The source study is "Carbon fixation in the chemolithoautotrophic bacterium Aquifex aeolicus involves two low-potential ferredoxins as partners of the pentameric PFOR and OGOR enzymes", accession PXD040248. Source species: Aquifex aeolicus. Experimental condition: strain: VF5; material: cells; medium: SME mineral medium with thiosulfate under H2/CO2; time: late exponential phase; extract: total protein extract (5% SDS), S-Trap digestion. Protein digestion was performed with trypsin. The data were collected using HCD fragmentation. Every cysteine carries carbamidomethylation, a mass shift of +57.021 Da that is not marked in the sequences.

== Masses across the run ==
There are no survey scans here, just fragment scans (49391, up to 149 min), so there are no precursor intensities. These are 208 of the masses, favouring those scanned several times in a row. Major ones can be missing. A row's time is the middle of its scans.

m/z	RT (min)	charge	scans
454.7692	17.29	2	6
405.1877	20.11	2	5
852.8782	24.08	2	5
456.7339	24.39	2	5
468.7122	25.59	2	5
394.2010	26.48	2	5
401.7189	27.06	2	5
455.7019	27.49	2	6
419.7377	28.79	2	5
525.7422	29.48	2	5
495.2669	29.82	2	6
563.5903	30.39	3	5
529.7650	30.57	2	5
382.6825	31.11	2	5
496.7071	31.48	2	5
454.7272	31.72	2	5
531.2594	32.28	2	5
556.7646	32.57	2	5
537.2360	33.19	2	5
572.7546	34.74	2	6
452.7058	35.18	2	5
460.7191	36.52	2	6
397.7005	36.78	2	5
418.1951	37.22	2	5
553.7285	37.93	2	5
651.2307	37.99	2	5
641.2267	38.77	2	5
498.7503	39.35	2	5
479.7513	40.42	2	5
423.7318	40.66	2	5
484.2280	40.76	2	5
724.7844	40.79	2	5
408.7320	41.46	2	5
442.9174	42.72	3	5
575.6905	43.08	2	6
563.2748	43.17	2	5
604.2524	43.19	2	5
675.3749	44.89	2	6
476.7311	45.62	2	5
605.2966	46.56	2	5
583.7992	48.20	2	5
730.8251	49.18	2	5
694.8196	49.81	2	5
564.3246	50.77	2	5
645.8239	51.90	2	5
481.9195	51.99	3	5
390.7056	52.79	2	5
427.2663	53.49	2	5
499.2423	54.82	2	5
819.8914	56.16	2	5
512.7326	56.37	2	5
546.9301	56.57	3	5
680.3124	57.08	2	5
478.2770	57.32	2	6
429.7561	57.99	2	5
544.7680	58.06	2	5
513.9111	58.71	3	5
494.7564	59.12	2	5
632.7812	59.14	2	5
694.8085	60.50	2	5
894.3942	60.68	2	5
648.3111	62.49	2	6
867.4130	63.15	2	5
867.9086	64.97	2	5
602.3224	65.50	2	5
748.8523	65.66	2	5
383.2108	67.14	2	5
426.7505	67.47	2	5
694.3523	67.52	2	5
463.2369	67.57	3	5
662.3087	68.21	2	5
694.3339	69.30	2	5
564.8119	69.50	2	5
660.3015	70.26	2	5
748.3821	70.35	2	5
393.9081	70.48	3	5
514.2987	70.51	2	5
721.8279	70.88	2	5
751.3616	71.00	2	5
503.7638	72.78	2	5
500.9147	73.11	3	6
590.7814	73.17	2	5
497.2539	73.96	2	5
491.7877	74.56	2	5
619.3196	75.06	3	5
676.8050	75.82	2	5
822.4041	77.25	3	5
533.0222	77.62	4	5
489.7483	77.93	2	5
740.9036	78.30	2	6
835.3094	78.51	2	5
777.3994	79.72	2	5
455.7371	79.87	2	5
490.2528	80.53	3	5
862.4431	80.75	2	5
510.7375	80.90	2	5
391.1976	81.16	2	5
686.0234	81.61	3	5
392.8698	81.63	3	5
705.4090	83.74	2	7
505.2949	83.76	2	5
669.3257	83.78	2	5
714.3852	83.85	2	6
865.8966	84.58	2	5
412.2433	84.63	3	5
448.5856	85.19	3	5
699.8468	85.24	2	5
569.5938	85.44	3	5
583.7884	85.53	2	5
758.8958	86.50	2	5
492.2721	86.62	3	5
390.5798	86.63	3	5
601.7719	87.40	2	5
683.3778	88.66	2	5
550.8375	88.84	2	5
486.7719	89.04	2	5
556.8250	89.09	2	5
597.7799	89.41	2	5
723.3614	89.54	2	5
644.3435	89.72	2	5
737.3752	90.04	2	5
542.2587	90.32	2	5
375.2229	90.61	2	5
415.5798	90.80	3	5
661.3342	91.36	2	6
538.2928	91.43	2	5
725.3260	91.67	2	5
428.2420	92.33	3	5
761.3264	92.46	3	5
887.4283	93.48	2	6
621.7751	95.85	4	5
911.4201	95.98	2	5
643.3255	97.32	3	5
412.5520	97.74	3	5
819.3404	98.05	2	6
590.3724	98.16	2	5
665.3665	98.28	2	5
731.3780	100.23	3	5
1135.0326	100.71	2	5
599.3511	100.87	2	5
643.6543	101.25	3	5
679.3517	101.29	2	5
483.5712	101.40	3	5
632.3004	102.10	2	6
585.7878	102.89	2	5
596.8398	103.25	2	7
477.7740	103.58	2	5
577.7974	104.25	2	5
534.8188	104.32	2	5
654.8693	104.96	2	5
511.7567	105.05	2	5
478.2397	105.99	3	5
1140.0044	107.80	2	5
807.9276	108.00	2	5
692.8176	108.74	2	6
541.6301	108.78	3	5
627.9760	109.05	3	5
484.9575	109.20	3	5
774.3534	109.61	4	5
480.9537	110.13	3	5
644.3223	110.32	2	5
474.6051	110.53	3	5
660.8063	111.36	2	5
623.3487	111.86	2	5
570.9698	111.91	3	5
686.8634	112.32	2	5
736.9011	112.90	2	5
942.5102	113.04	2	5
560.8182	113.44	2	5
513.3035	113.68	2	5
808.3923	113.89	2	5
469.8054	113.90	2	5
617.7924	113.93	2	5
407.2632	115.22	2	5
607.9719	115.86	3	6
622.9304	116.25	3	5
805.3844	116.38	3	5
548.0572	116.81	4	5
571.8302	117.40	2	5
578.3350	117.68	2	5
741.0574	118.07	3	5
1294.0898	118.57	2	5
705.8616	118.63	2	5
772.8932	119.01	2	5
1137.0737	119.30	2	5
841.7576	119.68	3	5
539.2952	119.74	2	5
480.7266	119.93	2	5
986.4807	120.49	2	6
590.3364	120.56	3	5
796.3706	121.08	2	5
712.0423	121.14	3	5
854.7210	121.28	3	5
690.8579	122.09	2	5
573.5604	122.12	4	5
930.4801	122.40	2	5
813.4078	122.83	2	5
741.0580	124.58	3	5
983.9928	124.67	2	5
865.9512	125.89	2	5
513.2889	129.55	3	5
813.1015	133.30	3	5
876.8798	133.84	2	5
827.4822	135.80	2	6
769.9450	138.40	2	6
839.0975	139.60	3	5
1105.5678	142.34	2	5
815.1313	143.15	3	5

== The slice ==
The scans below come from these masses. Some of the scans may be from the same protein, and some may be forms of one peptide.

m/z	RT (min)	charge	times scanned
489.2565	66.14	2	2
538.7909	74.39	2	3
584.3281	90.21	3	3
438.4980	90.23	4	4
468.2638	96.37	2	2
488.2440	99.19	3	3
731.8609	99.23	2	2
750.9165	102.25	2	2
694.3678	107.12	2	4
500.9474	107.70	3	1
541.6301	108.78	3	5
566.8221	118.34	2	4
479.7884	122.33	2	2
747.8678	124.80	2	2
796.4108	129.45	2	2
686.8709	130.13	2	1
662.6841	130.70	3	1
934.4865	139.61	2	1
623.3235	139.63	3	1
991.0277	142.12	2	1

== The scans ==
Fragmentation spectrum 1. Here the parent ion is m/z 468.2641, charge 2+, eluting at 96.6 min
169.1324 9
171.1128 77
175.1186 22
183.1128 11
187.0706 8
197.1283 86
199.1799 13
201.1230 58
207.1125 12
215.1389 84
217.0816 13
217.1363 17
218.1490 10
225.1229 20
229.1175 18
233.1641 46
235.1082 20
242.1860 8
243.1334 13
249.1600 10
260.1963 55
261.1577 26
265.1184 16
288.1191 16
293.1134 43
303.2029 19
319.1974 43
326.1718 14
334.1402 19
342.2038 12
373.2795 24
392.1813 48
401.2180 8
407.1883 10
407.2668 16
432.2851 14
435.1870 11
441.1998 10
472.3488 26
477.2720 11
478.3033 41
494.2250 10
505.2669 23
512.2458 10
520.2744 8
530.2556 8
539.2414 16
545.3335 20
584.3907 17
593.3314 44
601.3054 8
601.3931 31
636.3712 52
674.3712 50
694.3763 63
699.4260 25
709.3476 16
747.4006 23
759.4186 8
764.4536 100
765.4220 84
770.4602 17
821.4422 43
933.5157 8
Possible peptides:
1. GIEGFLTAK	confident, 99%
Matched peaks: 218.15 is y2, 319.20 is y3, 432.29 is y4, 636.37 is y6, 765.42 is y7, 171.11 is b2, 201.12 is y2-NH3, 747.40 is y7-H2O, 334.14 is internal EGF

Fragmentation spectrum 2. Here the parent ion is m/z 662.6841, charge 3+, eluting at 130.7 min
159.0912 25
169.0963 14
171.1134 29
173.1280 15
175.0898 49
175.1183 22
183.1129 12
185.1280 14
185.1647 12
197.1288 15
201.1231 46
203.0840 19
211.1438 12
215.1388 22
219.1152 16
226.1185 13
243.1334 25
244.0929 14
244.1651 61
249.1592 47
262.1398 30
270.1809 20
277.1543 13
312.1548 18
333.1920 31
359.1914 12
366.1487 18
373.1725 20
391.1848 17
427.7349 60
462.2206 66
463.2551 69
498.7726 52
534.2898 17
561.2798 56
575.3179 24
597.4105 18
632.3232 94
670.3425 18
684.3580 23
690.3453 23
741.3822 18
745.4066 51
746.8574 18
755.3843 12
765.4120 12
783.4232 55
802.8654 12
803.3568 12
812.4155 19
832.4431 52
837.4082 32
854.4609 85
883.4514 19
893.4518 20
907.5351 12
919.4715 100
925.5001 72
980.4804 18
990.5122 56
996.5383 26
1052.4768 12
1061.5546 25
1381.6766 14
Possible peptides:
1. LPVDTTGVAAAASSLAVAEDK	confident, 98%
Matched peaks: 262.14 is y2, 391.18 is y3, 462.22 is y4, 632.32 is y6, 745.41 is y7, 832.44 is y8, 919.47 is y9, 990.51 is y10, 1061.55 is y11, 211.14 is b2, 684.36 is b7, 783.42 is b8, 854.46 is b9, 925.50 is b10, 996.54 is b11, 373.17 is y3-H2O, 765.41 is b8-H2O, 171.11 is internal VA, 173.13 is internal SL-CO, 183.11 is internal SL-H2O, 185.13 is internal LA, 197.13 is internal PV, 201.12 is internal SL, 312.15 is internal PVD, 359.19 is internal TTGV

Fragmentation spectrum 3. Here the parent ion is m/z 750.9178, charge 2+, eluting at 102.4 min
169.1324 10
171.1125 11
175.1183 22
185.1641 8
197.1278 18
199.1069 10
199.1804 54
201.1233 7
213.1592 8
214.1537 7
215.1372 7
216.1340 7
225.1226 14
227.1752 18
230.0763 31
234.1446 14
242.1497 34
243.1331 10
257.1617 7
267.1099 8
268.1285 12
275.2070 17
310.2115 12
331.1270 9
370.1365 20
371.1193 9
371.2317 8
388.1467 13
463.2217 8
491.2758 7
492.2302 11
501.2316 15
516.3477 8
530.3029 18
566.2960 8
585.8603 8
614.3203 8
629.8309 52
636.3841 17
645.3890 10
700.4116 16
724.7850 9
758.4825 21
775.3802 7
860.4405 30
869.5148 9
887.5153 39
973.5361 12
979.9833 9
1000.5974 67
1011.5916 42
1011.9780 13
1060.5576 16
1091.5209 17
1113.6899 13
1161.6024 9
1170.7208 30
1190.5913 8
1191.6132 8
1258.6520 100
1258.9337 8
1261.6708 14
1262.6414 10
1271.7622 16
Possible peptides:
1. DNTGLLELEQIKK	confident, 99%
Matched peaks: 275.21 is y2, 516.35 is y4, 645.39 is y5, 758.48 is y6, 887.52 is y7, 1000.60 is y8, 1113.69 is y9, 1170.72 is y10, 585.86 is y10^2+, 1271.76 is y11, 636.38 is y11^2+, 230.08 is b2, 331.13 is b3, 388.15 is b4, 501.23 is b5, 614.32 is b6, 371.23 is y6-NH3^2+, 869.51 is y7-H2O, 370.14 is b4-H2O, 371.12 is b4-NH3

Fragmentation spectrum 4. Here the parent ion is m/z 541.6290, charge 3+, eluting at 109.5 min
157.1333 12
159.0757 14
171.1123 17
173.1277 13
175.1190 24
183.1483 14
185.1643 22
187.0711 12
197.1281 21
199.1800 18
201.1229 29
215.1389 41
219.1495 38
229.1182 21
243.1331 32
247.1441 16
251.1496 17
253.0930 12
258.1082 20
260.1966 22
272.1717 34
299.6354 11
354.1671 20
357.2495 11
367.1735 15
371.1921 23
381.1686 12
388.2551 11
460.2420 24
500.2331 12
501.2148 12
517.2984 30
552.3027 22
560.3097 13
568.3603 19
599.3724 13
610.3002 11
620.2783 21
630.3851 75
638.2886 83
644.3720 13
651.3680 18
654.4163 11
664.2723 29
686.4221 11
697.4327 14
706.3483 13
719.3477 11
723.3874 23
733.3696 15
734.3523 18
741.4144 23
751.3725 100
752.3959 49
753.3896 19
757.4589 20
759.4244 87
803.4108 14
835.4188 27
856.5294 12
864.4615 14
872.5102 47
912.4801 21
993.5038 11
Possible peptides:
1. IHDNTGLLELEQIK	confident, 99%
Matched peaks: 260.20 is y2, 388.26 is y3, 517.30 is y4, 630.39 is y5, 759.42 is y6, 872.51 is y7, 251.15 is b2, 638.29 is b6, 751.37 is b7, 864.46 is b8, 993.50 is b9, 741.41 is y6-H2O, 620.28 is b6-H2O, 733.37 is b7-H2O, 734.35 is b7-NH3, 371.19 is internal LEQ, 500.23 is internal ELEQ

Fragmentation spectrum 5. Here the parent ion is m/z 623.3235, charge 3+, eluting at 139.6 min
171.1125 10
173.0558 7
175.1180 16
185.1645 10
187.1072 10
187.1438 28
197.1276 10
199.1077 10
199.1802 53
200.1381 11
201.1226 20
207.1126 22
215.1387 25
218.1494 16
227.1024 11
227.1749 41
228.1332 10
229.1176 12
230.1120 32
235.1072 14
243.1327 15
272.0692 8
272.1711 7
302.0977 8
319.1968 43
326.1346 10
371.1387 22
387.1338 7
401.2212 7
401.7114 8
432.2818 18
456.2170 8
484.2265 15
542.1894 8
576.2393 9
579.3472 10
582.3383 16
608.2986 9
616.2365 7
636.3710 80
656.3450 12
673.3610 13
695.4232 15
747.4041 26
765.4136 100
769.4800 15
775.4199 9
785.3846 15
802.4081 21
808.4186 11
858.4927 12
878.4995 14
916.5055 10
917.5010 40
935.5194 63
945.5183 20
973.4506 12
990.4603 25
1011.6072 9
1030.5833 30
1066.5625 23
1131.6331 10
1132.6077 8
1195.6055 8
Against scan 1, this peptide measures about 932.44 Da heavier. Recurring here: that scan's y2, y3, y4, y6 and y7.
Possible peptides:
1. ILFGNQEMGIEGFLTAK	confident, 99%
Matched peaks: 218.15 is y2, 319.20 is y3, 432.28 is y4, 579.35 is y5, 636.37 is y6, 765.41 is y7, 878.50 is y8, 935.52 is y9, 1066.56 is y10, 1195.61 is y11, 227.17 is b2, 673.36 is b6, 802.41 is b7, 200.14 is y2-H2O, 201.12 is y2-NH3, 747.40 is y7-H2O, 917.50 is y9-H2O, 656.35 is b6-NH3, 785.38 is b7-NH3, 973.45 is b9-NH3, 199.18 is a2, 171.11 is internal GI, 187.14 is internal LT-CO, 197.13 is internal LT-H2O, 215.14 is internal LT, 243.13 is internal IE

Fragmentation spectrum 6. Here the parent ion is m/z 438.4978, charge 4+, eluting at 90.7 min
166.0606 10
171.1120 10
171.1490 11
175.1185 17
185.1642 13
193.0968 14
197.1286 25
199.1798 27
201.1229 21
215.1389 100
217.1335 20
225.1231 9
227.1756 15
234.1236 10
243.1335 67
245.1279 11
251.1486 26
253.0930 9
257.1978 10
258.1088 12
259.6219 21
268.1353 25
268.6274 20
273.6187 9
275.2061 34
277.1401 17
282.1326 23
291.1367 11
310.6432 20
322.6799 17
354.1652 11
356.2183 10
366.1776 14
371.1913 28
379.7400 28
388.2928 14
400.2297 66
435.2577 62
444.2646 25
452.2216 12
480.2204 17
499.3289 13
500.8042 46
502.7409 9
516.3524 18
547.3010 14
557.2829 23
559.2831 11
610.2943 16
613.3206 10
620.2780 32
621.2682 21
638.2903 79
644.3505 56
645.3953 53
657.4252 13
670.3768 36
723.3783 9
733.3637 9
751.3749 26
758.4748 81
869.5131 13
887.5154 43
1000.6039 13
Relative to scan 4, the neutral mass is about 128.10 Da heavier. Recurring here: that scan's b2, b6 and b7. Shifted by that mass: scan 4's y2 to 388.29 (y3 here), y3 to 516.35 (y4 here), y4 to 645.40 (y5 here), y5 to 758.47 (y6 here), y6 to 887.52 (y7 here).
Possible peptides:
1. IHDNTGLLELEQIKK	confident, 99%
Matched peaks: 275.21 is y2, 388.29 is y3, 516.35 is y4, 645.40 is y5, 758.47 is y6, 379.74 is y6^2+, 887.52 is y7, 444.26 is y7^2+, 1000.60 is y8, 500.80 is y8^2+, 251.15 is b2, 366.18 is b3, 480.22 is b4, 291.14 is b5^2+, 638.29 is b6, 751.37 is b7, 257.20 is y2-H2O, 499.33 is y4-NH3, 869.51 is y7-H2O, 435.26 is y7-H2O^2+, 282.13 is b5-H2O^2+, 620.28 is b6-H2O, 621.27 is b6-NH3, 310.64 is b6-H2O^2+, 733.36 is b7-H2O, 610.29 is a6, 723.38 is a7, 171.11 is internal GL, 199.18 is internal LL-CO, 215.14 is internal LE-CO, 225.12 is internal LE-H2O, 227.18 is internal LL, 243.13 is internal LE, 253.09 is internal HD, 258.11 is internal EQ, 356.22 is internal LLE, 371.19 is internal LEQ

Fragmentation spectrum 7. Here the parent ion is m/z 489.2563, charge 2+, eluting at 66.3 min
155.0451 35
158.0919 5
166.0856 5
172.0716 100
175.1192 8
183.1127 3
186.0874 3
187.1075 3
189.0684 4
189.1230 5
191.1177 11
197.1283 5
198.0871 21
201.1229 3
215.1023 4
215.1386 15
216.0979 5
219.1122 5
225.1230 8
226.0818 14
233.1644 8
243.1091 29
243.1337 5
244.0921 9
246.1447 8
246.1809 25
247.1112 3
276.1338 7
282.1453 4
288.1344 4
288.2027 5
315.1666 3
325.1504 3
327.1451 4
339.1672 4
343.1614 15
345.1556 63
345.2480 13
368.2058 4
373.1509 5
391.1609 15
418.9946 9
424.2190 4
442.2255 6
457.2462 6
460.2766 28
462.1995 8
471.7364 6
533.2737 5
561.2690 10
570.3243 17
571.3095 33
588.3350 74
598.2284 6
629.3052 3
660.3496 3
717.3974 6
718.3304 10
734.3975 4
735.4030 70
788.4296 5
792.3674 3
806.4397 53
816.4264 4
Possible peptides:
1. GNAFQDVVK	confident, 99%
Matched peaks: 246.18 is y2, 345.25 is y3, 460.28 is y4, 588.34 is y5, 735.40 is y6, 368.21 is y6^2+, 806.44 is y7, 172.07 is b2, 243.11 is b3, 570.32 is y5-H2O, 571.31 is y5-NH3, 717.40 is y6-H2O, 788.43 is y7-H2O, 155.05 is b2-NH3, 226.08 is b3-NH3, 373.15 is b4-NH3, 158.09 is internal NA-CO, 186.09 is internal NA, 187.11 is internal DV-CO, 191.12 is internal AF-CO, 215.10 is internal DV, 216.10 is internal QD-CO, 219.11 is internal AF, 244.09 is internal QD, 276.13 is internal FQ, 343.16 is internal QDV, 391.16 is internal FQD, 462.20 is internal AFQD

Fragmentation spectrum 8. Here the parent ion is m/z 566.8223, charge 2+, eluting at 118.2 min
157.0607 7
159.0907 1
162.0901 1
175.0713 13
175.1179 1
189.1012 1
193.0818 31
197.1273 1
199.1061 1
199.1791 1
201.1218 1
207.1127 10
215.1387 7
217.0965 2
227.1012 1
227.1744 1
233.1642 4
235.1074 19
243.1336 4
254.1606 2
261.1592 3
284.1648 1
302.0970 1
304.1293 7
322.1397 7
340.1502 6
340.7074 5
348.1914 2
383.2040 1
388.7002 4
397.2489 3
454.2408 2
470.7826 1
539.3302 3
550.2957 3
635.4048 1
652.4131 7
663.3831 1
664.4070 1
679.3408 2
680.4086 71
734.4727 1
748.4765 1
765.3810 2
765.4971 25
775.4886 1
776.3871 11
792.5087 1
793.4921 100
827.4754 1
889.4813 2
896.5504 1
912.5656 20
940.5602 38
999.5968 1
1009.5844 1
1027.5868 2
Possible peptides:
1. RPEAILIFSS	confident, 99%
Matched peaks: 193.08 is y2, 340.15 is y3, 254.16 is b2, 383.20 is b3, 454.24 is b4, 284.16 is b5^2+, 680.41 is b6, 340.71 is b6^2+, 793.49 is b7, 397.25 is b7^2+, 940.56 is b8, 470.78 is b8^2+, 1027.59 is b9, 175.07 is y2-H2O, 322.14 is y3-H2O, 550.30 is b5-NH3, 663.38 is b6-NH3, 775.49 is b7-H2O, 1009.58 is b9-H2O, 652.41 is a6, 765.50 is a7, 912.57 is a8, 999.60 is a9, 199.11 is internal PE-CO, 199.18 is internal IL-CO, 207.11 is internal FS-CO, 217.10 is internal FS-H2O, 227.10 is internal PE, 227.17 is internal IL, 233.16 is internal IF-CO, 235.11 is internal FS, 261.16 is internal IF, 348.19 is internal IFS

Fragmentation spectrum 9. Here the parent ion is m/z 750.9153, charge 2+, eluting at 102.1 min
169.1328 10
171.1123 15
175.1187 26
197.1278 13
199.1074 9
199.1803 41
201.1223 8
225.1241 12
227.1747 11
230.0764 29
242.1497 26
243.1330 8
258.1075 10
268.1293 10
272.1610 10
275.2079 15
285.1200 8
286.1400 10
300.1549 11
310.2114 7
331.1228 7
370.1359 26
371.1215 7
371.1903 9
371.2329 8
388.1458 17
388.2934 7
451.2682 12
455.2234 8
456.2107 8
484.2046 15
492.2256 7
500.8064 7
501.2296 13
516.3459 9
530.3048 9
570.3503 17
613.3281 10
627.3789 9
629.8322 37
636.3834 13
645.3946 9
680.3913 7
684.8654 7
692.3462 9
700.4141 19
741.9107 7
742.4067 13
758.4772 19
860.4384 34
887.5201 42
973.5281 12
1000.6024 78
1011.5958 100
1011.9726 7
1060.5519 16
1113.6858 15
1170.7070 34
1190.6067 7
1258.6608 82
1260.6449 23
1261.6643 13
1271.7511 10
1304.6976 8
Same precursor as scan 3 and at about the same time. The peaks in common include scan 3's y5, y6, y7, y8, y9, y10, y11 and y11^2+.
Possible peptides:
1. DNTGLLELEQIKK	confident, 99%
Matched peaks: 275.21 is y2, 388.29 is y3, 516.35 is y4, 645.39 is y5, 758.48 is y6, 887.52 is y7, 1000.60 is y8, 500.81 is y8^2+, 1113.69 is y9, 1170.71 is y10, 1271.75 is y11, 636.38 is y11^2+, 230.08 is b2, 331.12 is b3, 388.15 is b4, 501.23 is b5, 627.38 is y5-H2O, 371.23 is y6-NH3^2+, 370.14 is b4-H2O, 371.12 is b4-NH3, 484.20 is b5-NH3, 741.91 is precursor-H2O^2+, 742.41 is precursor-NH3^2+, 272.16 is internal TGL, 371.19 is internal LEQ

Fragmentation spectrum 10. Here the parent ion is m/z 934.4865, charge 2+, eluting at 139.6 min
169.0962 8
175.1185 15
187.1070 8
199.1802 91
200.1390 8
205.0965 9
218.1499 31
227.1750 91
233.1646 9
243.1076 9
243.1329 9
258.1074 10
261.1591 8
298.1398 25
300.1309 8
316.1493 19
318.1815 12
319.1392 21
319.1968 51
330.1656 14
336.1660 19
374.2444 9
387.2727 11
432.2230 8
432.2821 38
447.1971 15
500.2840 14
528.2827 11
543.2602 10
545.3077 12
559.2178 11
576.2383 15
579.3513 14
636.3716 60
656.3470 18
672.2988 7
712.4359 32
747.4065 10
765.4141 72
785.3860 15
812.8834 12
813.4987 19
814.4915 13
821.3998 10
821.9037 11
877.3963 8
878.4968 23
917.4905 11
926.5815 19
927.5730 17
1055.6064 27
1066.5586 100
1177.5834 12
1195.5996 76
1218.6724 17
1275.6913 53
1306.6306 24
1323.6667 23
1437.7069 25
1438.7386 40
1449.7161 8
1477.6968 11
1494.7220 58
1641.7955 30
Same neutral mass as scan 5, at another charge and at about the same time. Shared peaks include scan 5's y3, y4, y5, y6, y7, y8, y10 and y11.
Possible peptides:
1. ILFGNQEMGIEGFLTAK	confident, 99%
Matched peaks: 218.15 is y2, 319.20 is y3, 432.28 is y4, 579.35 is y5, 636.37 is y6, 765.41 is y7, 878.50 is y8, 1066.56 is y10, 1195.60 is y11, 1323.67 is y12, 1437.71 is y13, 1494.72 is y14, 1641.80 is y15, 821.40 is y15^2+, 227.18 is b2, 374.24 is b3, 545.31 is b5, 200.14 is y2-H2O, 747.41 is y7-H2O, 1177.58 is y11-H2O, 1306.63 is y12-NH3, 1477.70 is y14-NH3, 812.88 is y15-NH3^2+, 528.28 is b5-NH3, 656.35 is b6-NH3, 785.39 is b7-NH3, 199.18 is a2, 205.10 is internal FG, 233.16 is internal LF-CO, 243.11 is internal NQ, 243.13 is internal IE, 258.11 is internal QE, 261.16 is internal LF, 300.13 is internal GNQ, 318.18 is internal LFG, 319.14 is internal FGN, 432.22 is internal LFGN, 447.20 is internal FGNQ, 821.90 is y15^2+ 13C

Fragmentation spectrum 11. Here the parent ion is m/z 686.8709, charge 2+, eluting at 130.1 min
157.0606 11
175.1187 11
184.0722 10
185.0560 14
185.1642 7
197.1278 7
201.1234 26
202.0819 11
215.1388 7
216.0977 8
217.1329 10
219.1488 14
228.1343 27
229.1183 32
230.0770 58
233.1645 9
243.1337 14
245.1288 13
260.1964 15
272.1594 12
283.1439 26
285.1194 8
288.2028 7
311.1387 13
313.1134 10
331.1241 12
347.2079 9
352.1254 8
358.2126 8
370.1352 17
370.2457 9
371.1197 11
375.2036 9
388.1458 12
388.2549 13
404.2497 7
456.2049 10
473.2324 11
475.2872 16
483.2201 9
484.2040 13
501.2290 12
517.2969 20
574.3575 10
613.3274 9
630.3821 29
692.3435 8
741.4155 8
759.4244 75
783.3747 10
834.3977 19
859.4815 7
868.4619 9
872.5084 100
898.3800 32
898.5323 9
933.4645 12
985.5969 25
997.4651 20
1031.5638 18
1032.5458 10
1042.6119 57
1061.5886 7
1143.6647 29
Relative to scan 9, the neutral mass is about 128.09 Da lighter. Recurring here: scan 9's b2, b3, b4 and b5. Moved by the same mass: that scan's y3 to 260.20 (y2 here), y4 to 388.25 (y3 here), y5 to 517.30 (y4 here), y6 to 630.38 (y5 here), y7 to 759.42 (y6 here).
Possible peptides:
1. DNTGLLELEQIK	confident, 99%
Matched peaks: 260.20 is y2, 388.25 is y3, 517.30 is y4, 630.38 is y5, 759.42 is y6, 872.51 is y7, 985.60 is y8, 1042.61 is y9, 1143.66 is y10, 230.08 is b2, 331.12 is b3, 388.15 is b4, 501.23 is b5, 370.25 is y3-H2O, 741.42 is y6-H2O, 313.11 is b3-H2O, 370.14 is b4-H2O, 371.12 is b4-NH3, 483.22 is b5-H2O, 484.20 is b5-NH3, 202.08 is a2, 473.23 is a5, 215.14 is internal LE-CO, 216.10 is internal NT, 243.13 is internal LE, 272.16 is internal TGL

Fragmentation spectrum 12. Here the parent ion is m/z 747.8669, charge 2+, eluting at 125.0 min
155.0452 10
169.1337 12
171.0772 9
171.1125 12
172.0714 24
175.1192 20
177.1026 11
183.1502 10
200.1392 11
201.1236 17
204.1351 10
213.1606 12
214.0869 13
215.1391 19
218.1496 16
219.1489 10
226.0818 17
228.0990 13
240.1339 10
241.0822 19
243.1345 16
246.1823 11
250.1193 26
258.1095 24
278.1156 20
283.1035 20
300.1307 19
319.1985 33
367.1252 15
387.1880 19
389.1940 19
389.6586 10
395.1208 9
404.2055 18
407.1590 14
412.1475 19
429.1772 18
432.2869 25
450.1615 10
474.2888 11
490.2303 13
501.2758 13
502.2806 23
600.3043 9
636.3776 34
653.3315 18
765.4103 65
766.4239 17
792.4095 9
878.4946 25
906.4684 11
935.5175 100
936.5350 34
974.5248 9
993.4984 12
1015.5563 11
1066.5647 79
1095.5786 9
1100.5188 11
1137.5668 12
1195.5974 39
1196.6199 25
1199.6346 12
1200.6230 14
Compared with scan 5, the neutral mass is about 373.23 Da lighter. Recurring here: that scan's y3, y4, y6, y7, y8, y9, y10 and y11. Shifted by that mass: that scan's b6 to 300.13 (b3 here), b7 to 429.18 (b4 here).
Possible peptides:
1. GNQEMGIEGFLTAK	confident, 99%
Matched peaks: 218.15 is y2, 319.20 is y3, 432.29 is y4, 636.38 is y6, 765.41 is y7, 878.49 is y8, 935.52 is y9, 1066.56 is y10, 1195.60 is y11, 172.07 is b2, 300.13 is b3, 429.18 is b4, 200.14 is y2-H2O, 201.12 is y2-NH3, 653.33 is y12-H2O^2+, 155.05 is b2-NH3, 283.10 is b3-NH3, 412.15 is b4-NH3, 171.11 is internal GI, 215.14 is internal LT, 243.13 is internal IE, 258.11 is internal QE

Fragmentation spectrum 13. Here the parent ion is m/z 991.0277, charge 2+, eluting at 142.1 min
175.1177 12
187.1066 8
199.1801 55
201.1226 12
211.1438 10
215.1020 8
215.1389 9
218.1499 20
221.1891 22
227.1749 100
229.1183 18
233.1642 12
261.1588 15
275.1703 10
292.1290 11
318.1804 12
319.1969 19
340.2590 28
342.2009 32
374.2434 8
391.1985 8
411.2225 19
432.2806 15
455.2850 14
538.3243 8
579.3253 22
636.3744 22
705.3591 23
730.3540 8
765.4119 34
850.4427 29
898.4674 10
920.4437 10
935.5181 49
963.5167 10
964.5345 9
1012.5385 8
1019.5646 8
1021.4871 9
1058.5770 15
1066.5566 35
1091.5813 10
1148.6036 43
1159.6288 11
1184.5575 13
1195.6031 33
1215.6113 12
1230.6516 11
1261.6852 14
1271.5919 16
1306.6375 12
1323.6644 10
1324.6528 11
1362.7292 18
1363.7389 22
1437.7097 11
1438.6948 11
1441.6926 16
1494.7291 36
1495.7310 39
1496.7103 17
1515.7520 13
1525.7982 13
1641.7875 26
Relative to scan 10, this peptide measures about 113.08 Da heavier. The peaks in common include that scan's y6, y7, y10, y11, y12, y13, y14 and y15.
Possible peptides:
1. LILFGNQEMGIEGFLTAK	confident, 99%
Matched peaks: 218.15 is y2, 319.20 is y3, 432.28 is y4, 636.37 is y6, 765.41 is y7, 935.52 is y9, 1066.56 is y10, 1195.60 is y11, 1323.66 is y12, 1437.71 is y13, 1494.73 is y14, 1641.79 is y15, 227.17 is b2, 340.26 is b3, 201.12 is y2-NH3, 1306.64 is y12-NH3, 898.47 is b8-NH3, 199.18 is a2, 215.14 is internal LT, 233.16 is internal LF-CO, 261.16 is internal LF, 318.18 is internal LFG, 374.24 is internal ILF, 1495.73 is y14 13C
Looks chimeric with: DVLTIGLSYTSQPFGEGAK, 2+, precursor 992.01. Ions: 215.10 is b2, 275.17 is y3, 705.36 is y7, 920.44 is y9, 1021.49 is y10, 1184.56 is y11, 1271.59 is y12, 1441.69 is y14

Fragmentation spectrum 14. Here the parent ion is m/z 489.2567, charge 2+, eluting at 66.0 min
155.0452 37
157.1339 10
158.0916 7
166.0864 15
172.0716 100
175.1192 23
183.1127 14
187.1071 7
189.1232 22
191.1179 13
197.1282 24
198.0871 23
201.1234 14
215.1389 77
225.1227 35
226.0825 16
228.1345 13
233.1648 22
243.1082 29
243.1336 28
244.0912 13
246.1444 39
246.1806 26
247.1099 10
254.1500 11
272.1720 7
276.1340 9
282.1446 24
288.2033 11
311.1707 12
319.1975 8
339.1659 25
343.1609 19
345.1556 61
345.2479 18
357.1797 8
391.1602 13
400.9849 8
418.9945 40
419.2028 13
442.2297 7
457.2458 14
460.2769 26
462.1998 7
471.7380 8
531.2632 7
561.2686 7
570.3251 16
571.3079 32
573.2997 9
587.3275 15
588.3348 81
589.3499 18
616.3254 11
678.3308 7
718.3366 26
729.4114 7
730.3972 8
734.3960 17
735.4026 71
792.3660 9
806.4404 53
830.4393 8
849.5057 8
Same precursor as scan 7 and at about the same time. The peaks in common include scan 7's b2, b3, y2, y3, y4, y5, y6 and y7.
Possible peptides:
1. GNAFQDVVK	confident, 99%
Matched peaks: 246.18 is y2, 345.25 is y3, 460.28 is y4, 588.33 is y5, 735.40 is y6, 806.44 is y7, 172.07 is b2, 243.11 is b3, 570.33 is y5-H2O, 571.31 is y5-NH3, 155.05 is b2-NH3, 226.08 is b3-NH3, 343.16 is internal QDV, 391.16 is internal FQD, 442.23 is internal QDVV, 462.20 is internal AFQD

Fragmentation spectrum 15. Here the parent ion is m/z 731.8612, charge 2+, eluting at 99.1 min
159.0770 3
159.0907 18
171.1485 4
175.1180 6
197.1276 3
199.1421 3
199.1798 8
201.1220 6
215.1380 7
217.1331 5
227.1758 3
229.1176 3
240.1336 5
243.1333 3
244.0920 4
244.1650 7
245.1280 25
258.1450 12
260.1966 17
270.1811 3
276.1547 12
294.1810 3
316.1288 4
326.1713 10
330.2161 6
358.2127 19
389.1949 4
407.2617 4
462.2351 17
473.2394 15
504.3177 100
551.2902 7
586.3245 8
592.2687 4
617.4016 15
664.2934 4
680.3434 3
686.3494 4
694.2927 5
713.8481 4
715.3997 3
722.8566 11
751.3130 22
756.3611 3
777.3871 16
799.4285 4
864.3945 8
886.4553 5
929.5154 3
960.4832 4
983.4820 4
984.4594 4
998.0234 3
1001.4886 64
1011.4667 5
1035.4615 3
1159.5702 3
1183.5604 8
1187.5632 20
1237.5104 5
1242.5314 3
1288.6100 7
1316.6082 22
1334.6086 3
Possible peptides:
1. GTLREELSDWEK	confident, 99%
Matched peaks: 276.15 is y2, 462.24 is y3, 664.29 is y5, 777.39 is y6, 389.19 is y6^2+, 1035.46 is y8, 159.08 is b2, 686.35 is b6, 799.43 is b7, 886.46 is b8, 1001.49 is b9, 1187.56 is b10, 1316.61 is b11, 258.15 is y2-H2O, 983.48 is b9-H2O, 984.46 is b9-NH3, 244.17 is a3, 1159.57 is a10, 1288.61 is a11, 722.86 is precursor-H2O^2+, 159.09 is imm W

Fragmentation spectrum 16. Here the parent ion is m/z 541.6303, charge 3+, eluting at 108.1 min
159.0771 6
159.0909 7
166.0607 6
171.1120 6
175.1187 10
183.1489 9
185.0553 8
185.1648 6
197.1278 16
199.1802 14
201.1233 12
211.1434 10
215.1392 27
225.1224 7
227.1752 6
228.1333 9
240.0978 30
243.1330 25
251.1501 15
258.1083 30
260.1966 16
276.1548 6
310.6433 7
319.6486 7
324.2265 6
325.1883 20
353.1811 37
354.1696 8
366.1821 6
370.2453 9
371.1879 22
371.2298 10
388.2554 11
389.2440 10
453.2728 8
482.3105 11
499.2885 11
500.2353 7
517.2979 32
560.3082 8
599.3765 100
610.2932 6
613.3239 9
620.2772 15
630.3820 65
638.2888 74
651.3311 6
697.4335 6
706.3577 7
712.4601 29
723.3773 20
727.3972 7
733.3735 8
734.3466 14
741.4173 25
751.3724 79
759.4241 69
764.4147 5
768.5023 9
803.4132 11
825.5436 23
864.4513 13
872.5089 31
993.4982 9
Same precursor as scan 4. Shared peaks include scan 4's b8, b9, y2, y3, y4, y5, y6 and y7.
Possible peptides:
1. IHDNTGLLELEQIK	confident, 99%
Matched peaks: 260.20 is y2, 388.26 is y3, 517.30 is y4, 630.38 is y5, 759.42 is y6, 872.51 is y7, 251.15 is b2, 638.29 is b6, 319.65 is b6^2+, 751.37 is b7, 864.45 is b8, 993.50 is b9, 370.25 is y3-H2O, 371.23 is y3-NH3, 499.29 is y4-H2O, 741.42 is y6-H2O, 620.28 is b6-H2O, 310.64 is b6-H2O^2+, 734.35 is b7-NH3, 610.29 is a6, 723.38 is a7, 159.08 is internal TG, 171.11 is internal GL, 199.18 is internal LL-CO, 215.14 is internal LE-CO, 225.12 is internal LE-H2O, 227.18 is internal LL, 240.10 is internal EQ-H2O, 243.13 is internal LE, 258.11 is internal EQ, 500.24 is internal ELEQ

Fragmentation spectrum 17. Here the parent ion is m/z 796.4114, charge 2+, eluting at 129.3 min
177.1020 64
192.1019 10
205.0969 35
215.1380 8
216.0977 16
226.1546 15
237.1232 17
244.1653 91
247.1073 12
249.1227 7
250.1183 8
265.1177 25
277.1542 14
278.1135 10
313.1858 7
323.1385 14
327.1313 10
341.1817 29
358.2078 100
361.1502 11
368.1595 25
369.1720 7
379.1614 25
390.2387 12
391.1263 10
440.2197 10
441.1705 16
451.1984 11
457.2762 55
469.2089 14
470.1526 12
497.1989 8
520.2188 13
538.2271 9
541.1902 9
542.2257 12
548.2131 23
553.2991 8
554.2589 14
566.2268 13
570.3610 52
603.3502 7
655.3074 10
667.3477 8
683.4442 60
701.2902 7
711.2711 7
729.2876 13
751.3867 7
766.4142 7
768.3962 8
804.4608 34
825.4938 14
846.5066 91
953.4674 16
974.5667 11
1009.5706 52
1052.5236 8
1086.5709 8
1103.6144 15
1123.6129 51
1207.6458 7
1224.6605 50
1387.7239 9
Possible peptides:
1. GFYTNYYLIVNPK	confident, 99%
Matched peaks: 244.17 is y2, 358.21 is y3, 457.28 is y4, 570.36 is y5, 683.44 is y6, 846.51 is y7, 1009.57 is y8, 1123.61 is y9, 1224.66 is y10, 1387.72 is y11, 205.10 is b2, 368.16 is b3, 469.21 is b4, 226.15 is y2-H2O, 341.18 is y3-NH3, 451.20 is b4-H2O, 566.23 is b5-NH3, 729.29 is b6-NH3, 177.10 is a2, 216.10 is internal TN, 237.12 is internal YT-CO, 247.11 is internal YT-H2O, 250.12 is internal NY-CO, 265.12 is internal YT, 277.15 is internal YL, 278.11 is internal NY, 327.13 is internal YY, 361.15 is internal YTN-H2O, 379.16 is internal YTN, 390.24 is internal YLI, 440.22 is internal YYL, 542.23 is internal YTNY, 553.30 is internal YYLI, 554.26 is internal NYYL

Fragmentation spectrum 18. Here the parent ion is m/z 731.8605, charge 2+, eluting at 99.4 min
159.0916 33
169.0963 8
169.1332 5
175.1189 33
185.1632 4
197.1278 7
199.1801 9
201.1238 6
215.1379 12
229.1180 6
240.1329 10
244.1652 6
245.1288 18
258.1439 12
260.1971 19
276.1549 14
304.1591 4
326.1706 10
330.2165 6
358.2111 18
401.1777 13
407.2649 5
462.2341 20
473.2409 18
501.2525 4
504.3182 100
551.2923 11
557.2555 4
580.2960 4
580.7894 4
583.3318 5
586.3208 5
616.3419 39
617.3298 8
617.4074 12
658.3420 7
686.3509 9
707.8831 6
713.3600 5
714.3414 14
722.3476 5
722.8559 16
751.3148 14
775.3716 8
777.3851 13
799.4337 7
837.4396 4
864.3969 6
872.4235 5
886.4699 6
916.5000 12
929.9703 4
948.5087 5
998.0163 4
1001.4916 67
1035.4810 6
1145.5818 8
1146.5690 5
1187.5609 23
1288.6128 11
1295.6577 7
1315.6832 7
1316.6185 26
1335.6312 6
The same precursor as scan 15 and at about the same time. Recurring here: that scan's b8, b9, b10, b11, y2, y3, y6 and y8.
Possible peptides:
1. GTLREELSDWEK	confident, 99%
Matched peaks: 276.15 is y2, 462.23 is y3, 777.39 is y6, 1035.48 is y8, 686.35 is b6, 799.43 is b7, 886.47 is b8, 1001.49 is b9, 501.25 is b9^2+, 1187.56 is b10, 1316.62 is b11, 258.14 is y2-H2O, 244.17 is a3, 722.86 is precursor-H2O^2+, 159.09 is imm W

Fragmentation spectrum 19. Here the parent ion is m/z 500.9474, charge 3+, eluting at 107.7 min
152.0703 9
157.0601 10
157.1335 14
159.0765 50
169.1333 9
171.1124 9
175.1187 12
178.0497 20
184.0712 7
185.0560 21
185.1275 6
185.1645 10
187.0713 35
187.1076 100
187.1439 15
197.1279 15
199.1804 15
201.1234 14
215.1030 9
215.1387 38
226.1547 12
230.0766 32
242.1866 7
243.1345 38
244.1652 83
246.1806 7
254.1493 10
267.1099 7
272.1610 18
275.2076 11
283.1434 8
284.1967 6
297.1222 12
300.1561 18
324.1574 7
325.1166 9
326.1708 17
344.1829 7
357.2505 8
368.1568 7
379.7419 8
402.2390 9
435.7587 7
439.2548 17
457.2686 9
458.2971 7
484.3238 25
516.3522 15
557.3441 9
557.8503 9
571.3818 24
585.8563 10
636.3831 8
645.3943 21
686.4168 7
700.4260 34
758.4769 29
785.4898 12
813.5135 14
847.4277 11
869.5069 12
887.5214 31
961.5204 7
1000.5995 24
Same neutral mass as scan 3, at another charge, but 5 min later. Recurring here: scan 3's y2, y4, y5, y6, y7, y8, y10^2+ and y11^2+.
Possible peptides:
1. DNTGLLELEQIKK	confident, 99%
Matched peaks: 275.21 is y2, 516.35 is y4, 645.39 is y5, 758.48 is y6, 379.74 is y6^2+, 887.52 is y7, 1000.60 is y8, 557.34 is y9^2+, 585.86 is y10^2+, 636.38 is y11^2+, 230.08 is b2, 869.51 is y7-H2O, 557.85 is y9^2+ 13C

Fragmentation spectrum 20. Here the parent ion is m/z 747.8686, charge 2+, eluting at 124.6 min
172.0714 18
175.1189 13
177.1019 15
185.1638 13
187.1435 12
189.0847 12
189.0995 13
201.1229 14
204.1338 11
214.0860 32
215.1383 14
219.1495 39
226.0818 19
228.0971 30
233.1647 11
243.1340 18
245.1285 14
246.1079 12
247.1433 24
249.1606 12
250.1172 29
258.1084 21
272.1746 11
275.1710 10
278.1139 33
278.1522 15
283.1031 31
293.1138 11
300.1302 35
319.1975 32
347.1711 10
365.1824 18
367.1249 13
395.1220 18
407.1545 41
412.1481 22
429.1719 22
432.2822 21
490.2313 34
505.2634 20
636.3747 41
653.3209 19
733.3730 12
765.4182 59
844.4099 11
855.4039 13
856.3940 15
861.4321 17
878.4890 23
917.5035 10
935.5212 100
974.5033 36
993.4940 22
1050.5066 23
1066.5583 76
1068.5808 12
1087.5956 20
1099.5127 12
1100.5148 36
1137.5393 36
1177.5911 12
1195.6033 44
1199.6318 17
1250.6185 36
Same precursor as scan 12 and at about the same time. Shared peaks include that scan's y3, y4, y6, y7, y8, y9, y10 and y11.
Possible peptides:
1. GNQEMGIEGFLTAK	confident, 99%
Matched peaks: 319.20 is y3, 432.28 is y4, 636.37 is y6, 765.42 is y7, 878.49 is y8, 935.52 is y9, 1066.56 is y10, 1195.60 is y11, 172.07 is b2, 300.13 is b3, 429.17 is b4, 201.12 is y2-NH3, 917.50 is y9-H2O, 1177.59 is y11-H2O, 283.10 is b3-NH3, 412.15 is b4-NH3

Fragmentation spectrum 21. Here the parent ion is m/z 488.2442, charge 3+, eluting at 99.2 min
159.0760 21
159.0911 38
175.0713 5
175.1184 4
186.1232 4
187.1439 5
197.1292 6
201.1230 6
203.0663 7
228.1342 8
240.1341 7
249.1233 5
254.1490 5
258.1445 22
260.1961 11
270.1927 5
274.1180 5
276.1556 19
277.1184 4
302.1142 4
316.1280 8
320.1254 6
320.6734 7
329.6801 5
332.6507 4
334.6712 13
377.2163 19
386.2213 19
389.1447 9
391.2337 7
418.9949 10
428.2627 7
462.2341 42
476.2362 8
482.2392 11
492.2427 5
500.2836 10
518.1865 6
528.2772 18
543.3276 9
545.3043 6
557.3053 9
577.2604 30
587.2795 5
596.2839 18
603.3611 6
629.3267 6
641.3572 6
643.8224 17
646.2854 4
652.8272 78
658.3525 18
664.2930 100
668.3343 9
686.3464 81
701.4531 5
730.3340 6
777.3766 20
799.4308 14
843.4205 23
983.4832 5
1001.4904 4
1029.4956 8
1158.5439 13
Same neutral mass as scan 15, at another charge and at about the same time. Shared peaks include that scan's b2, b6, b7, b9, y2, y3, y5 and y6.
Possible peptides:
1. GTLREELSDWEK	confident, 99%
Matched peaks: 276.16 is y2, 462.23 is y3, 577.26 is y4, 664.29 is y5, 332.65 is y5^2+, 777.38 is y6, 596.28 is y9^2+, 652.83 is y10^2+, 159.08 is b2, 428.26 is b4, 557.31 is b5, 686.35 is b6, 799.43 is b7, 1001.49 is b9, 258.14 is y2-H2O, 646.29 is y5-H2O, 587.28 is y9-H2O^2+, 643.82 is y10-H2O^2+, 254.15 is b3-H2O, 668.33 is b6-H2O, 334.67 is b6-H2O^2+, 983.48 is b9-H2O, 492.24 is b9-H2O^2+, 658.35 is a6, 482.24 is precursor-H2O^3+, 175.07 is internal SD-CO, 201.12 is internal LS, 203.07 is internal SD, 270.19 is internal LR, 274.12 is internal DW-CO, 302.11 is internal DW, 316.13 is internal WE, 389.14 is internal SDW, 500.28 is internal TLRE, 518.19 is internal SDWE, 528.28 is internal LREE, 159.09 is imm W

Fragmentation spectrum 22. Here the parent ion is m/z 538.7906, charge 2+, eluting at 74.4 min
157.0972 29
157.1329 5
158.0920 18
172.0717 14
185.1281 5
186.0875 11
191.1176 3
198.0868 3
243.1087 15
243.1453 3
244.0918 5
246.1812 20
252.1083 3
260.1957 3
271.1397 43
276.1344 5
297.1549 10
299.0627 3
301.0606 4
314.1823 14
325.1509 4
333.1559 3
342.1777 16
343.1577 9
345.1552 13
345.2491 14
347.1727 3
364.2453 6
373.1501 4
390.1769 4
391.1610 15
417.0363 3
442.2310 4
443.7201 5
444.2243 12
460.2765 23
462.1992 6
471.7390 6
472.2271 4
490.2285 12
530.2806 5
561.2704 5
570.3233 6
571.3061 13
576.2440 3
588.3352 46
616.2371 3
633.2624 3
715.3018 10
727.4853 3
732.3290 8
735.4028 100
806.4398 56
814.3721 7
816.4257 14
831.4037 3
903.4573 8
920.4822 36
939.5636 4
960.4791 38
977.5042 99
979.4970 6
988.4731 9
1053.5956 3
Relative to scan 14, this peptide measures about 99.07 Da heavier. Shared peaks include that scan's y2, y3, y4, y5, y6 and y7. Shifted by that mass: that scan's b2 to 271.14 (b3 here), b3 to 342.18 (b4 here).
Possible peptides:
1. VGNAFQDVVK	confident, 99%
Matched peaks: 246.18 is y2, 345.25 is y3, 460.28 is y4, 588.34 is y5, 735.40 is y6, 806.44 is y7, 920.48 is y8, 977.50 is y9, 157.10 is b2, 271.14 is b3, 342.18 is b4, 732.33 is b7, 831.40 is b8, 570.32 is y5-H2O, 571.31 is y5-NH3, 903.46 is y8-NH3, 960.48 is y9-NH3, 325.15 is b4-NH3, 715.30 is b7-NH3, 814.37 is b8-NH3, 243.15 is a3, 314.18 is a4, 530.28 is precursor-NH3^2+, 158.09 is internal NA-CO, 172.07 is internal GN, 186.09 is internal NA, 243.11 is internal GNA, 244.09 is internal QD, 276.13 is internal FQ, 333.16 is internal NAF, 347.17 is internal AFQ, 390.18 is internal GNAF, 391.16 is internal FQD, 442.23 is internal QDVV, 462.20 is internal AFQD, 490.23 is internal FQDV

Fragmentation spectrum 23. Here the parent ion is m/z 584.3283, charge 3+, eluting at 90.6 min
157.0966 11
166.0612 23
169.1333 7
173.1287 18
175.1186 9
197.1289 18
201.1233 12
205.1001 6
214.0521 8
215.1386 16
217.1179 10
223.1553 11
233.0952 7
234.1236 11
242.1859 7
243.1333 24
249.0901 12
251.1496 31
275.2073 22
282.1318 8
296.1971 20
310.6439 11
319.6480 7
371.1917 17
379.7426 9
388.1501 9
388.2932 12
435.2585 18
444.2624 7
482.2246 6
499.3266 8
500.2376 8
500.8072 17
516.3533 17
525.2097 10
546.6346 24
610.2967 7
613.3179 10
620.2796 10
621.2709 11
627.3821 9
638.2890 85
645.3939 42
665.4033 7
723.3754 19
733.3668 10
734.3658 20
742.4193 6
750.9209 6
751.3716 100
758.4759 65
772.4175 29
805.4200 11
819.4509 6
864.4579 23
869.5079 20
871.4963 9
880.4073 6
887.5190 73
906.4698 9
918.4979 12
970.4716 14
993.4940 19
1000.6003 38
Same neutral mass as scan 6, at another charge and at about the same time. The peaks in common include that scan's y4, y5, y6, y6^2+, y7, y7^2+, y8 and y8^2+.
Possible peptides:
1. IHDNTGLLELEQIKK	confident, 99%
Matched peaks: 275.21 is y2, 388.29 is y3, 516.35 is y4, 645.39 is y5, 758.48 is y6, 379.74 is y6^2+, 887.52 is y7, 444.26 is y7^2+, 1000.60 is y8, 500.81 is y8^2+, 750.92 is y13^2+, 819.45 is y14^2+, 546.63 is y14^3+, 251.15 is b2, 638.29 is b6, 319.65 is b6^2+, 751.37 is b7, 864.46 is b8, 993.49 is b9, 499.33 is y4-NH3, 627.38 is y5-H2O, 869.51 is y7-H2O, 435.26 is y7-H2O^2+, 282.13 is b5-H2O^2+, 620.28 is b6-H2O, 310.64 is b6-H2O^2+, 733.37 is b7-H2O, 223.16 is a2, 610.30 is a6, 723.38 is a7, 215.14 is internal LE-CO, 242.19 is internal IK, 243.13 is internal LE, 371.19 is internal LEQ, 500.24 is internal ELEQ

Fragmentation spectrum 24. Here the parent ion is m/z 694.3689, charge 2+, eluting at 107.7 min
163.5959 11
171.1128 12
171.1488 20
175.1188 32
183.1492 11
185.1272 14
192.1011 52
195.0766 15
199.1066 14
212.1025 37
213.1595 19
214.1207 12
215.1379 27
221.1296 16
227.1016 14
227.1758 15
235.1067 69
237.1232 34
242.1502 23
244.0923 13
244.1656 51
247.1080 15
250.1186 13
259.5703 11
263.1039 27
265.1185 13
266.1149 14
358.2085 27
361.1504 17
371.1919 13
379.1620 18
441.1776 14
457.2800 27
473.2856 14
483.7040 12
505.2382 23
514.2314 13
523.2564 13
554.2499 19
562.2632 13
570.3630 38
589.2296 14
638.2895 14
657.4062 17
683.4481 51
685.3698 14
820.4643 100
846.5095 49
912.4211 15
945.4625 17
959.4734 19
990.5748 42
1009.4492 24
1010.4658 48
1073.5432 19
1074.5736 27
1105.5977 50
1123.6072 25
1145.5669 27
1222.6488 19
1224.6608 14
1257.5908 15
Relative to scan 17, the neutral mass is about 204.08 Da lighter. The peaks in common include scan 17's y2, y3, y4, y5, y6, y7, y9 and y10. Shifted by that mass: scan 17's b4 to 265.12 (b2 here).
Possible peptides:
1. YTNYYLIVNPK	confident, 99%
Matched peaks: 244.17 is y2, 358.21 is y3, 457.28 is y4, 570.36 is y5, 683.45 is y6, 846.51 is y7, 1123.61 is y9, 1224.66 is y10, 265.12 is b2, 379.16 is b3, 247.11 is b2-H2O, 361.15 is b3-H2O, 237.12 is a2, 685.37 is precursor-H2O^2+, 441.18 is internal NYY

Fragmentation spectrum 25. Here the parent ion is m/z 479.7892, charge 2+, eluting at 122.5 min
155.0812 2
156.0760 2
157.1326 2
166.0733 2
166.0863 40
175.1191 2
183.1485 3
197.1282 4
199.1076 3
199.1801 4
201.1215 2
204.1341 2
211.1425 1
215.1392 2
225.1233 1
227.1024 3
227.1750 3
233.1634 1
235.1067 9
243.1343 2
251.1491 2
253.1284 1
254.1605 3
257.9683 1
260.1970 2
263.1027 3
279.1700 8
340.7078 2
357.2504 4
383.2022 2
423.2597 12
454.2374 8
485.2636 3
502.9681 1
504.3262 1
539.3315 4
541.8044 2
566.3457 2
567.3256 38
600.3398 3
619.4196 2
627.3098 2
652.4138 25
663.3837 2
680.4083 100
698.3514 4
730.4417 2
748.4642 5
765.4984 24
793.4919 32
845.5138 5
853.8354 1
Relative to scan 8, the neutral mass is about 174.07 Da lighter. Recurring here: scan 8's b2, b3, b4, b6, b6^2+ and b7. Moved by the same mass: that scan's y3 to 166.09 (y1 here).
Possible peptides:
1. RPEAILIF	confident, 99%
Matched peaks: 166.09 is y1, 279.17 is y2, 254.16 is b2, 383.20 is b3, 454.24 is b4, 567.33 is b5, 680.41 is b6, 340.71 is b6^2+, 793.49 is b7, 663.38 is b6-NH3, 539.33 is a5, 652.41 is a6, 765.50 is a7, 199.11 is internal PE-CO, 199.18 is internal IL-CO, 227.10 is internal PE, 227.18 is internal IL

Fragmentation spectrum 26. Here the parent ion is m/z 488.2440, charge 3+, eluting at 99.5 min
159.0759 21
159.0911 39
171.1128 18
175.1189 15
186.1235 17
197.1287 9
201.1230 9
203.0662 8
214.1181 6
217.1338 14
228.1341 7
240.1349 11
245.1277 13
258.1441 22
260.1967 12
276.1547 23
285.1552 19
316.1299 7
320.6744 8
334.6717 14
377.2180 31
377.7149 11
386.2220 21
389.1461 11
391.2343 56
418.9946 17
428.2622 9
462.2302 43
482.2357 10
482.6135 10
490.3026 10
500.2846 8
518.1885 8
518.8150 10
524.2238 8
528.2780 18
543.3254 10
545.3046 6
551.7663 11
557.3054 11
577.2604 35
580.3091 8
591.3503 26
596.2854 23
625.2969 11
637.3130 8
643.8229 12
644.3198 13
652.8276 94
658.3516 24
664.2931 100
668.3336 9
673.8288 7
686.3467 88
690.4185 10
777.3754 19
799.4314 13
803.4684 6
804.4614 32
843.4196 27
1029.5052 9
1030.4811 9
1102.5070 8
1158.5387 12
The same precursor as scan 21 and at about the same time. Shared peaks include that scan's b7, y2, y3, y4, y5, y6, y9^2+ and y10^2+.
Possible peptides:
1. GTLREELSDWEK	confident, 99%
Matched peaks: 276.15 is y2, 462.23 is y3, 577.26 is y4, 664.29 is y5, 777.38 is y6, 596.29 is y9^2+, 652.83 is y10^2+, 159.08 is b2, 428.26 is b4, 557.31 is b5, 686.35 is b6, 799.43 is b7, 258.14 is y2-H2O, 643.82 is y10-H2O^2+, 644.32 is y10-NH3^2+, 668.33 is b6-H2O, 334.67 is b6-H2O^2+, 658.35 is a6, 482.24 is precursor-H2O^3+, 201.12 is internal LS, 203.07 is internal SD, 316.13 is internal WE, 389.15 is internal SDW, 500.28 is internal TLRE, 518.19 is internal SDWE, 528.28 is internal LREE, 159.09 is imm W

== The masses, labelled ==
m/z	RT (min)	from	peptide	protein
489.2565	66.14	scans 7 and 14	GNAFQDVVK	Bacteriocin (O67639)
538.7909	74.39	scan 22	VGNAFQDVVK	Bacteriocin (O67639)
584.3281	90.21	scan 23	IHDNTGLLELEQIKK	Bacteriocin (O67639)
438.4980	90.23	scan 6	IHDNTGLLELEQIKK	Bacteriocin (O67639)
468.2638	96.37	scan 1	GIEGFLTAK	Bacteriocin (O67639)
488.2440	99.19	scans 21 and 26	GTLREELSDWEK	Bacteriocin (O67639)
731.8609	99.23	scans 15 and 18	GTLREELSDWEK	Bacteriocin (O67639)
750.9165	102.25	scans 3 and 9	DNTGLLELEQIKK	Bacteriocin (O67639)
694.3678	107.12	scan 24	YTNYYLIVNPK	Bacteriocin (O67639)
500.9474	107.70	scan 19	DNTGLLELEQIKK	Bacteriocin (O67639)
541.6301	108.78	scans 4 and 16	IHDNTGLLELEQIK	Bacteriocin (O67639)
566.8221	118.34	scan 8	RPEAILIFSS	Bacteriocin (O67639)
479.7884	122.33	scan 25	RPEAILIF	Bacteriocin (O67639)
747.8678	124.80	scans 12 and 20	GNQEMGIEGFLTAK	Bacteriocin (O67639)
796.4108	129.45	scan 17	GFYTNYYLIVNPK	Bacteriocin (O67639)
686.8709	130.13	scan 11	DNTGLLELEQIK	Bacteriocin (O67639)
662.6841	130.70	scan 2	LPVDTTGVAAAASSLAVAEDK	Bacteriocin (O67639)
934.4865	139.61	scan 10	ILFGNQEMGIEGFLTAK	Bacteriocin (O67639)
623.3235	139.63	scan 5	ILFGNQEMGIEGFLTAK	Bacteriocin (O67639)
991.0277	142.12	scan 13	LILFGNQEMGIEGFLTAK	Bacteriocin (O67639)

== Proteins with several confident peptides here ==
- Scans 1, 2, 3, 4, 5, 6, 7, 8, 9, 10, 11, 12, 13, 14, 15, 16, 17, 18, 19, 20, 21, 22, 23, 24, 25 and 26: 16 peptides of Bacteriocin (aq_1760, O67639). These scans cover residues 109-169, 178-190, 198-212 and 272-281 of its 281 residues.